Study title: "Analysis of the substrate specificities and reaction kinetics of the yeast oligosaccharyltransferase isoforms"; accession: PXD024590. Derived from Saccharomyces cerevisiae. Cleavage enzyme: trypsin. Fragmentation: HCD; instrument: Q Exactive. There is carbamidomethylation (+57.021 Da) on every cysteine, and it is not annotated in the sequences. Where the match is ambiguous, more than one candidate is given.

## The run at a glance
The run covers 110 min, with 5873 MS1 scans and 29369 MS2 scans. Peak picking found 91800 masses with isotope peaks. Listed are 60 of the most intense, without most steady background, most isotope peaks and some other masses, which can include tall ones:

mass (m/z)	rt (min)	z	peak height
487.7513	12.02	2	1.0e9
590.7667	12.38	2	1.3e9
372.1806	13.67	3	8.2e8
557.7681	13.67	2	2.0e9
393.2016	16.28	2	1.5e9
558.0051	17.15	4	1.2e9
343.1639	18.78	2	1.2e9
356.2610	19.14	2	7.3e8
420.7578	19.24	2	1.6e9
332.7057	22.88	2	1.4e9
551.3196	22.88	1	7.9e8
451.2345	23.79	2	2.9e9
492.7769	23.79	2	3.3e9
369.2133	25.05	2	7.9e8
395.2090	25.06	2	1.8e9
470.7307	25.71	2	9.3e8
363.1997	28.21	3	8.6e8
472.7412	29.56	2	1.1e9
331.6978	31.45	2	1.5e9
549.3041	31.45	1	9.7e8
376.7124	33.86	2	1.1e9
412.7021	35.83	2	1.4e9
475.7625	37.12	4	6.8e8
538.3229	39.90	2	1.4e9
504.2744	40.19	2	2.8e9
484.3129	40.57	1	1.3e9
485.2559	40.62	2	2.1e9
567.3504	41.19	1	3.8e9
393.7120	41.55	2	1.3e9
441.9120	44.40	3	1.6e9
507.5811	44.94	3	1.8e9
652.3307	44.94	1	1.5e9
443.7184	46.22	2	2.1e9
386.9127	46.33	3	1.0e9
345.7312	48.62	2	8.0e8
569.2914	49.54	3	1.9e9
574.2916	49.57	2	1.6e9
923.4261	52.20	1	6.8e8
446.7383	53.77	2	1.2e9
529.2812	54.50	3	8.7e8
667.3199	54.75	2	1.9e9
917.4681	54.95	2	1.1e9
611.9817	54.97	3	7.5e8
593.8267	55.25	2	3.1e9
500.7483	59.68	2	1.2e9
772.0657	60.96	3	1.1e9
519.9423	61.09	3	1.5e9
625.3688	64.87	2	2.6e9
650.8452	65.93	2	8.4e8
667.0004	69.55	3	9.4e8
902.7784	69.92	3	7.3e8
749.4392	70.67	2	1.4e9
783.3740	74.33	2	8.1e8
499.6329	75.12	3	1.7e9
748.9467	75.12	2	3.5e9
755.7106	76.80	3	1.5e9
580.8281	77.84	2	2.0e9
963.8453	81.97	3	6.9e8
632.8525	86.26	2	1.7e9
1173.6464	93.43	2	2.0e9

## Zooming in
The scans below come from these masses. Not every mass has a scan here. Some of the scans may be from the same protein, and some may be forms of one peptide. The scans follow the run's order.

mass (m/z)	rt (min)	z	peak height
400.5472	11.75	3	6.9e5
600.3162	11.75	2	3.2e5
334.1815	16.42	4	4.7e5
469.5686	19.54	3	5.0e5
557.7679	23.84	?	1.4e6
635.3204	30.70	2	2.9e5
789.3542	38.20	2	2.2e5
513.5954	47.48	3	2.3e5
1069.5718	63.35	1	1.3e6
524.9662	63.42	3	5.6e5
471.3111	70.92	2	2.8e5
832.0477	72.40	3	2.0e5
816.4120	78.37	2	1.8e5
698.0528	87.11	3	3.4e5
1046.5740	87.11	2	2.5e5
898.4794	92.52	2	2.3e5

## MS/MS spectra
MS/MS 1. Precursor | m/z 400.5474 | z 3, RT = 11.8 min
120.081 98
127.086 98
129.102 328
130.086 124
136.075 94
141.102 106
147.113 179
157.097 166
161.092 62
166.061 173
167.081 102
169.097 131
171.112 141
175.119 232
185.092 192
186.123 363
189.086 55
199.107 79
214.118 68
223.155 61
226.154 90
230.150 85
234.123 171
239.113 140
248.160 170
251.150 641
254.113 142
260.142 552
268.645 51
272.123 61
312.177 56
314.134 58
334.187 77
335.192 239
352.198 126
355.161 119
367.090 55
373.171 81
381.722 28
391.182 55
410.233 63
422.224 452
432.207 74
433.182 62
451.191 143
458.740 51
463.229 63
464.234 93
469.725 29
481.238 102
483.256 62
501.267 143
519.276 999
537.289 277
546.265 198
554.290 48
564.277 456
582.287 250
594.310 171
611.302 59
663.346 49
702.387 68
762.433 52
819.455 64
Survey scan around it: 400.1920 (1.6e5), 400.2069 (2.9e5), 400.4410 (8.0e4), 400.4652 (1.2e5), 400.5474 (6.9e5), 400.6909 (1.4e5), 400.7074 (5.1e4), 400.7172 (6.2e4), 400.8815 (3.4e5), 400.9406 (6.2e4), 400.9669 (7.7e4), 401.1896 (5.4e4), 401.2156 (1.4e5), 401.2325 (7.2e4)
Interpretation: IHTETVPSSTK
Match confidence: confident
From: UBP3-associated protein BRE5 (BRE5, P53741)
Fragment annotation:
ion	m/z
y1-H2O	129.102
y1-NH3	130.086
y1	147.113
internal-PS-CO	157.097
internal-ST-CO	161.092
internal-PS-H2O	167.081
internal-PS	185.092
internal-ST	189.086
a2	223.155
y2-H2O	230.150
internal-HT	239.113
y2	248.160
b2	251.150
internal-PSS-H2O	254.113
y5²⁺	260.142
internal-PSS	272.123
b3-H2O	334.187
y3	335.192
b3	352.198
internal-PSST	373.171
y4	422.224
b4-H2O	463.229
b4	481.238
y5-H2O	501.267
y5	519.276
a5	554.290
b5-H2O	564.277
b5	582.287
b6-H2O	663.346

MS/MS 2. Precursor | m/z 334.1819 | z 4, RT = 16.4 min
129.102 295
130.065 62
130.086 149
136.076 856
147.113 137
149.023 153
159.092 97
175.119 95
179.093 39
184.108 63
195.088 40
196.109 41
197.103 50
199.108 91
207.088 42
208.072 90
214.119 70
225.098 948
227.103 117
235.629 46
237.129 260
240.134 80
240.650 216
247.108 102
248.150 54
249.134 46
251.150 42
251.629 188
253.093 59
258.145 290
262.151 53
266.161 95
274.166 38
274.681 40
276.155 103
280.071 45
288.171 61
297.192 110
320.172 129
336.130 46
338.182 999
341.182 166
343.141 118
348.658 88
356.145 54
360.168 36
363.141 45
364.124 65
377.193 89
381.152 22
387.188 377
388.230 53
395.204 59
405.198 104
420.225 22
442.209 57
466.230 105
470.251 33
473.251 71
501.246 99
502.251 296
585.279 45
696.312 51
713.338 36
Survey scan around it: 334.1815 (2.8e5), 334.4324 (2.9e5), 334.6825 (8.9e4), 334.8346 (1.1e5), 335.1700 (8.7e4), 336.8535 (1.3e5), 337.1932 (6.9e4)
Interpretation: HKEILQDHWK
Match confidence: probable
From: Golgi SNAP receptor complex member 1 (GOS1, P38736)
Fragment annotation:
ion	m/z
y1-H2O	129.102
y1-NH3	130.086
y1	147.113
imm W	159.092
y3²⁺	235.629
b2-H2O	248.150
b2-NH3	249.134
b2	266.161
y5-NH3²⁺	348.658
b3-H2O	377.193
b3	395.204
y6-NH3²⁺	405.198
y3	470.251
y4	585.279
y5-NH3	696.312
y5	713.338

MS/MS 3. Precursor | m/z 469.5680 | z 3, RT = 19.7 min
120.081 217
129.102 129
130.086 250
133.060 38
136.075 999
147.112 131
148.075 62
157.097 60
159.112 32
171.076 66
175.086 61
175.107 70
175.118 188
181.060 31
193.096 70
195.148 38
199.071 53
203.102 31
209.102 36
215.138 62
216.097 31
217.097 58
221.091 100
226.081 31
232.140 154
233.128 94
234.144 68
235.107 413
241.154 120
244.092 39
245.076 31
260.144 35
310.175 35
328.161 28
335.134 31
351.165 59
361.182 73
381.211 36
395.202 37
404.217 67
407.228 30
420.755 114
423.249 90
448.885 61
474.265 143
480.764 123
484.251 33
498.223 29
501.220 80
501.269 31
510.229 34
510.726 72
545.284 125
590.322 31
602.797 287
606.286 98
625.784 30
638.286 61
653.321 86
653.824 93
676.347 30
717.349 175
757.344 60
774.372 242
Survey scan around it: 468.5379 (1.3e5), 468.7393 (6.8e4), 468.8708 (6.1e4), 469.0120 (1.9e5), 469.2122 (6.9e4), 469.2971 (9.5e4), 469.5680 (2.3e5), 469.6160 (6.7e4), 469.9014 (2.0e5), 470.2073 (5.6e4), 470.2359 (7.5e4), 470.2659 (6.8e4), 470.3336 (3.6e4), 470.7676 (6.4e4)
Interpretation: TTDEDRVNSTLR
Match confidence: confident
From: 1,3-beta-glucan synthase component GSC2 (GSC2, P40989)
Fragment annotation:
ion	m/z
a2	175.107
y1	175.118
b2	203.102
y7²⁺	423.249
y8²⁺	480.764
y9²⁺	545.284
y5	590.322
y10²⁺	602.797
y11²⁺	653.321
y11²⁺+i	653.824
Further peaks fit a co-eluting peptide: YGNELEGR, 2+, precursor 469.22. Ions: b2 221.091, y2 232.140, b3 335.134, y3 361.182, y4 474.265, y6 717.349, y7 774.372

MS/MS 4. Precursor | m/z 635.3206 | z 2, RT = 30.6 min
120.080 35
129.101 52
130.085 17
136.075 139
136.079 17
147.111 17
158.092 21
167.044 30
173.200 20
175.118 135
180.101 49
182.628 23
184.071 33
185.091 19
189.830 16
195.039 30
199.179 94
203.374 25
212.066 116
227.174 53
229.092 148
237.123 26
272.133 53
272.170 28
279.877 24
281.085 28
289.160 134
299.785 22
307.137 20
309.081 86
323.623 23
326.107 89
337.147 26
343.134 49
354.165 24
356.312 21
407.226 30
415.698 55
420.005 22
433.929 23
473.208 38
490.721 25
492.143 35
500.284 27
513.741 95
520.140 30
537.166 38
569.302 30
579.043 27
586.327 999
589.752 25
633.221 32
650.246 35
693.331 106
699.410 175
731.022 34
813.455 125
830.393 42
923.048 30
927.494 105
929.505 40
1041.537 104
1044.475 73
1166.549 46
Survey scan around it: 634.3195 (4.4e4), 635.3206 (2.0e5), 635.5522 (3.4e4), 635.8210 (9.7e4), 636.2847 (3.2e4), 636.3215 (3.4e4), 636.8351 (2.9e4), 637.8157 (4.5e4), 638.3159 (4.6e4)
Interpretation: NNNNNLPSINR
Match confidence: confident
From: Protein MGA2 (MGA2, P40578)
Fragment annotation:
ion	m/z
y1-NH3	158.092
y1	175.118
internal-PS	185.091
b2-NH3	212.066
b2	229.092
y2-NH3	272.133
y2	289.160
b3-NH3	326.107
b3	343.134
y7²⁺	407.226
y5-NH3	569.302
y5	586.327
y6	699.410
y7	813.455
y8	927.494
y9	1041.537

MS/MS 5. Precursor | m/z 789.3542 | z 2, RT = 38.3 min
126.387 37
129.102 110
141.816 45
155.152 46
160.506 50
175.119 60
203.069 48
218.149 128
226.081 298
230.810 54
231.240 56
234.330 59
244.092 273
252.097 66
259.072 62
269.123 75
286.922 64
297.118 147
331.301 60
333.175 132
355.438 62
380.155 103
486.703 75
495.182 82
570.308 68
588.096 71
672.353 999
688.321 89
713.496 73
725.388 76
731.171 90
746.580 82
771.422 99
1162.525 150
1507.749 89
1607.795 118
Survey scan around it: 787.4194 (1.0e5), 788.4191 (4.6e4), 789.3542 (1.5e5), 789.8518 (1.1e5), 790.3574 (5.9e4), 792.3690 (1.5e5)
Interpretation: ENATDEM(+15.99)VPIEDAK
Match confidence: probable
From: GTP-binding protein RHO2 (RHO2, P06781)
Fragment annotation:
ion	m/z
y1-H2O	129.102
y2	218.149
b2-H2O	226.081
b2	244.092
b3-H2O	297.118
y3	333.175
y6	672.353
y7	771.422
y10	1162.525

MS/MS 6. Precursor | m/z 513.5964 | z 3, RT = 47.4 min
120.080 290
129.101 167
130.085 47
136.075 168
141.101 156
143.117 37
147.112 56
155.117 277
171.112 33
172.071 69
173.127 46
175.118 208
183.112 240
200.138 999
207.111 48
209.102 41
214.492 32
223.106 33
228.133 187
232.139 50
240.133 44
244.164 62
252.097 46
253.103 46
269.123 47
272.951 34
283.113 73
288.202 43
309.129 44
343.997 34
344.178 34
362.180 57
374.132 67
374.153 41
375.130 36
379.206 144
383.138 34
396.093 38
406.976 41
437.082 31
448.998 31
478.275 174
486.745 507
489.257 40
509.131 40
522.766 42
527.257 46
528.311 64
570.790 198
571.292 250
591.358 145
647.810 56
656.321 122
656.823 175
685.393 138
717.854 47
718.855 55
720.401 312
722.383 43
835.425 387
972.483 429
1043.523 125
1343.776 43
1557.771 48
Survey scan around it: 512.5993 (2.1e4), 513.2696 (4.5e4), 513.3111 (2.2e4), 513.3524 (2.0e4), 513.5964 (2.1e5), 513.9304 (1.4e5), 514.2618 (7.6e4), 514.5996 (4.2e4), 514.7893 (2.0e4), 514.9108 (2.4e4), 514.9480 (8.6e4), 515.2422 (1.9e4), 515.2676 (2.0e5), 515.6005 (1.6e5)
Interpretation: NIGNPAHDEIVFGR
Match confidence: confident
From: Protein MGA2 (MGA2, P40578)
Fragment annotation:
ion	m/z
imm F	120.080
internal-IG-CO	143.117
internal-IG	171.112
internal-GN	172.071
y1	175.118
a2	200.138
internal-AH	209.102
b2	228.133
y2	232.139
internal-GNP	269.123
y3-NH3	362.180
y3	379.206
y4	478.275
y8²⁺	486.745
y10²⁺	570.790
y10²⁺+i	571.292
y5	591.358
y12-NH3²⁺	647.810
y12²⁺	656.321
y12²⁺+i	656.823
y6	720.401
y7	835.425
y8	972.483
y9	1043.523

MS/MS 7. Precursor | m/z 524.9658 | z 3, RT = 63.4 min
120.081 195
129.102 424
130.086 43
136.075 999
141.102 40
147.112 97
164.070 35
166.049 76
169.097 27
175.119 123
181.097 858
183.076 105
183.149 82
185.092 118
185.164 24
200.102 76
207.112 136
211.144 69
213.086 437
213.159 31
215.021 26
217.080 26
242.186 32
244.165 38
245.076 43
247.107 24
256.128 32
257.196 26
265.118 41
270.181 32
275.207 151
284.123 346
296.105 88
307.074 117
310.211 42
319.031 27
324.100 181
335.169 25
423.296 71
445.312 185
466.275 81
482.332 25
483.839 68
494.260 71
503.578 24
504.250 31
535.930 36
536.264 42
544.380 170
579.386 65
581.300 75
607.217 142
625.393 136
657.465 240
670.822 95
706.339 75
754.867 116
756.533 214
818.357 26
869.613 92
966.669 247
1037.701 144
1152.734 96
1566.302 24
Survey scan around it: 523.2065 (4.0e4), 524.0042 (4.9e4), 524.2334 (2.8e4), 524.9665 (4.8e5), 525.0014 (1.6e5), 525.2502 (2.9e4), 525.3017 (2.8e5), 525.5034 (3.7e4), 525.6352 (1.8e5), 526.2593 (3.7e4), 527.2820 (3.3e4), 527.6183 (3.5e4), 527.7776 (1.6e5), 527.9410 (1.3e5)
Interpretation: YCPDAPIVLVGLKK
Match confidence: confident
From: GTP-binding protein RHO2 (RHO2, P06781)
Fragment annotation:
ion	m/z
y1-H2O	129.102
y1-NH3	130.086
imm Y	136.075
internal-AP-CO	141.102
y1	147.112
internal-AP	169.097
internal-PI-CO	183.149
internal-PD-CO	185.092
internal-IV-CO	185.164
internal-PI	211.144
internal-PD	213.086
internal-IV	213.159
internal-LK	242.186
y2-H2O	257.196
internal-LVG	270.181
y2	275.207
internal-PDA	284.123
a2	296.105
internal-PIV	310.211
b2	324.100
internal-PIVL	423.296
y4	445.312
y9²⁺	483.839
internal-PDAPI	494.260
y5	544.380
internal-PIVLVG	579.386
b5	607.217
y12²⁺	625.393
y6	657.465
y7	756.533
y8	869.613
y9	966.669
y10	1037.701
y11	1152.734

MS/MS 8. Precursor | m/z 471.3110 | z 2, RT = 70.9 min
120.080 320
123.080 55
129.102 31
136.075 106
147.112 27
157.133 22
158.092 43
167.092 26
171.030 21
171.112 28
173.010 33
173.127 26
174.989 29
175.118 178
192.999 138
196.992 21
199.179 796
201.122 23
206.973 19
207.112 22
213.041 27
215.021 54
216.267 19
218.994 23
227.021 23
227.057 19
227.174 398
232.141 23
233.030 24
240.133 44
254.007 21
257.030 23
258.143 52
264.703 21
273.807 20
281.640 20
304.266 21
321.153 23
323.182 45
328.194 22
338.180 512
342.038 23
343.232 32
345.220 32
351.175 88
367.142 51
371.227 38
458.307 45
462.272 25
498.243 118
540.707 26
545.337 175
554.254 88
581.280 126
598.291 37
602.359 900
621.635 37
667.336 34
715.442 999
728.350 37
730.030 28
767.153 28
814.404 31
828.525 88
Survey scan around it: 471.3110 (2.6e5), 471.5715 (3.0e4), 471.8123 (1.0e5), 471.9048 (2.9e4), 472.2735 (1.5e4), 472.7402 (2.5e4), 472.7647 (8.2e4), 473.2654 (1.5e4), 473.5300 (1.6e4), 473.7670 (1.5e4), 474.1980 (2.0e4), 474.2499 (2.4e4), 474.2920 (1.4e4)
Interpretation: LLIGSIIGR
Match confidence: confident
From: Uncharacterized transporter YBR287W (YBR287W, P38355)
Fragment annotation:
ion	m/z
y1-NH3	158.092
internal-IG	171.112
internal-SI-CO	173.127
y1	175.118
a2	199.179
internal-SI	201.122
b2	227.174
y2	232.141
internal-IGS-H2O	240.133
internal-IGS	258.143
y3-NH3	328.194
y3	345.220
internal-LIGS	371.227
y4	458.307
y5	545.337
y6	602.359
y7	715.442
y8	828.525

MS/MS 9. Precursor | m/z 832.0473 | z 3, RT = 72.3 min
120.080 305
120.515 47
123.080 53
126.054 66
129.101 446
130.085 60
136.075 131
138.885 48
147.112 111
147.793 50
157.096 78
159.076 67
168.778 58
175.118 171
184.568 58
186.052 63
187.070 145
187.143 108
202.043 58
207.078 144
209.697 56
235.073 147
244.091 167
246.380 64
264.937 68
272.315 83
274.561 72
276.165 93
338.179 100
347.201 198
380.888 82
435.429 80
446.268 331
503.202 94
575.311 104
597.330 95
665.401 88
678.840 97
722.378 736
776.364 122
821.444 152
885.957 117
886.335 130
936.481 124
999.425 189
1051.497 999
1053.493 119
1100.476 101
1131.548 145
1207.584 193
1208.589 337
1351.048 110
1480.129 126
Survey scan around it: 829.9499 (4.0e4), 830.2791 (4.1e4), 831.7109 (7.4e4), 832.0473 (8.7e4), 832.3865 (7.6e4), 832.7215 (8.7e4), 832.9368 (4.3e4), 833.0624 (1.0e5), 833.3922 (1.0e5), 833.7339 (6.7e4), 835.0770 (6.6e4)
Interpretation: KYM(+15.99)ECSALTGEGVDDVFEVATR with an M+1 precursor
Match confidence: confident
From: GTP-binding protein RHO2 (RHO2, P06781)
Fragment annotation:
ion	m/z
imm F	120.080
internal-GV-CO	129.101
imm Y	136.075
internal-GV	157.096
internal-SA	159.076
y1	175.118
internal-GE	187.070
internal-GEG	244.091
y2	276.165
y3	347.201
y4	446.268
y5	575.311
y6	722.378
y7	821.444
b7	886.335
y8	936.481
b8	999.425
y9	1051.497
b9	1100.476
y11	1207.584
y11+i	1208.589

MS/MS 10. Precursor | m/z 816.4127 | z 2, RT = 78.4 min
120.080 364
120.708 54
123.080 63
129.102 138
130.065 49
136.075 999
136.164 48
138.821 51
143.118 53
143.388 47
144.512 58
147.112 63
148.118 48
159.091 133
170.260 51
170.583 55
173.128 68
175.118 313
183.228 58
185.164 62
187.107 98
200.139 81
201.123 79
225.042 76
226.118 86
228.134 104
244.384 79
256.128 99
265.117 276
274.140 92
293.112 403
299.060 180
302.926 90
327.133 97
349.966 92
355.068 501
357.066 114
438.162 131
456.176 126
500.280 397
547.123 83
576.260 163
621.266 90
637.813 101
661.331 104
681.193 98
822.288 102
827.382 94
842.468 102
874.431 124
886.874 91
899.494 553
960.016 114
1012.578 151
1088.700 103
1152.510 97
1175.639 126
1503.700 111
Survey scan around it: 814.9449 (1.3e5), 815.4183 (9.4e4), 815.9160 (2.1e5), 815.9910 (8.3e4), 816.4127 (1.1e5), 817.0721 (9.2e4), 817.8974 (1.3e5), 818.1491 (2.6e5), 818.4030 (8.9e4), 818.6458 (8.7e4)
Interpretation: EYYYLGTQLPIDR with an M+1 precursor
Match confidence: confident
From: 1,3-beta-glucan synthase component GSC2 (GSC2, P40989)
Fragment annotation:
ion	m/z
imm Y	136.075
y1	175.118
a2	265.117
b2	293.112
internal-YY	327.133
b3-H2O	438.162
b3	456.176
y4	500.280
y7	842.468
y8	899.494
y9	1012.578
y10	1175.639

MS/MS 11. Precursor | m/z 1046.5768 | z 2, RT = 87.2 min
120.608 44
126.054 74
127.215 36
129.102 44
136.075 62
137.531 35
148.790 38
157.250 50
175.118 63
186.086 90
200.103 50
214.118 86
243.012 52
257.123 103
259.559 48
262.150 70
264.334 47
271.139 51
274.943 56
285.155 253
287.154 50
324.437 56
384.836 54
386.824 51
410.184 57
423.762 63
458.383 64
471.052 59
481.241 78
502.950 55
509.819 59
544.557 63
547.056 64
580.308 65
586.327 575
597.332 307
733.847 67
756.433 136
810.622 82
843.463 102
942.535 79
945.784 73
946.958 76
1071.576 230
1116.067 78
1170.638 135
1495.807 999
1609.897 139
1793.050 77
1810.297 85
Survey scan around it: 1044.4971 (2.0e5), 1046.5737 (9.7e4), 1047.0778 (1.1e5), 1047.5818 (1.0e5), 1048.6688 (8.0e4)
Interpretation: VNAAQLPLDVEVSGLPQVSR
Match confidence: confident
From: Protein MGA2 (MGA2, P40578)
Fragment annotation:
ion	m/z
y1	175.118
internal-NA	186.086
internal-AQ	200.103
b2	214.118
internal-NAA	257.123
y2	262.150
internal-AAQ	271.139
b3	285.155
b6-NH3	580.308
y5	586.327
b6	597.332
y7	756.433
y8	843.463
y9	942.535
y10	1071.576
y11	1170.638
y14	1495.807

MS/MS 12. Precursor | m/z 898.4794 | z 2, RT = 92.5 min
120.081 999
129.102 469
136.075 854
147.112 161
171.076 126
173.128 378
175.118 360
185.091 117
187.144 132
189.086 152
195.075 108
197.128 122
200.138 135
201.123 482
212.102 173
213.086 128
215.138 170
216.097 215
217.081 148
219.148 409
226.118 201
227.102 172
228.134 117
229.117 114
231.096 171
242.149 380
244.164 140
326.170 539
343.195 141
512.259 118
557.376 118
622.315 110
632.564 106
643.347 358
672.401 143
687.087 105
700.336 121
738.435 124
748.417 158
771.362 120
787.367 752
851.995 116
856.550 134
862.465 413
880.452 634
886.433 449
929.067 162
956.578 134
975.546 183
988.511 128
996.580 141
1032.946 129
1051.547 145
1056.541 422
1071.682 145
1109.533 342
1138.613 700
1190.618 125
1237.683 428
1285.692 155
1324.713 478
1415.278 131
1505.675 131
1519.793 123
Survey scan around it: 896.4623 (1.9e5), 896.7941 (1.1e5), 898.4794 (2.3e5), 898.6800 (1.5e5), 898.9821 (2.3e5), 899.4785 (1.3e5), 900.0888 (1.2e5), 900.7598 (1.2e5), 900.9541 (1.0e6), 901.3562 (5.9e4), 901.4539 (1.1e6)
Interpretation: ETIQSVYINPLDYLK
Match confidence: confident
From: Protein MGA2 (MGA2, P40578)
Fragment annotation:
ion	m/z
y1-H2O	129.102
imm Y	136.075
y1	147.112
b2-H2O	213.086
b2	231.096
b3-H2O	326.170
internal-TIQ	343.195
y6	748.417
y7	862.465
y8	975.546
y9	1138.613
y10	1237.683
y11	1324.713

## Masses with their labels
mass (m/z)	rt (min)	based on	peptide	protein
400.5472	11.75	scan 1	IHTETVPSSTK	BRE5
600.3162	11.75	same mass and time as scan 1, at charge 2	IHTETVPSSTK	BRE5
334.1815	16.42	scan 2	HKEILQDHWK	GOS1
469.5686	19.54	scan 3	TTDEDRVNSTLR	GSC2
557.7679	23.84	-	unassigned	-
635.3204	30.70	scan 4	NNNNNLPSINR	MGA2
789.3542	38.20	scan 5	ENATDEM(+15.99)VPIEDAK	RHO2
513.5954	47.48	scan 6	NIGNPAHDEIVFGR	MGA2
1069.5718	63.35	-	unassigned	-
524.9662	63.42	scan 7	YCPDAPIVLVGLKK	RHO2
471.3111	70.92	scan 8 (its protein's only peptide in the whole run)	LLIGSIIGR	YBR287W (rests on one peptide)
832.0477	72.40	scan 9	KYM(+15.99)ECSALTGEGVDDVFEVATR with an M+1 precursor	RHO2
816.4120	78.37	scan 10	EYYYLGTQLPIDR with an M+1 precursor	GSC2
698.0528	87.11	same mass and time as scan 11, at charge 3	VNAAQLPLDVEVSGLPQVSR	MGA2
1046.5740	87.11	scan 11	VNAAQLPLDVEVSGLPQVSR	MGA2
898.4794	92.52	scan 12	ETIQSVYINPLDYLK	MGA2

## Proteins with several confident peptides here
- Scans 3 and 10: 2 peptides of 1,3-beta-glucan synthase component GSC2 (GSC2, P40989). These scans cover residues 1293-1305 and 1609-1620 of its 1895 residues.
- Scans 4, 6, 11 and 12: 4 peptides of Protein MGA2 (MGA2, P40578). These scans cover residues 120-133, 135-169 and 524-534 of its 1113 residues.
- Scans 5, 7 and 9: 3 peptides of GTP-binding protein RHO2 (RHO2, P06781). These scans cover residues 108-121, 131-144 and 154-175 of its 192 residues.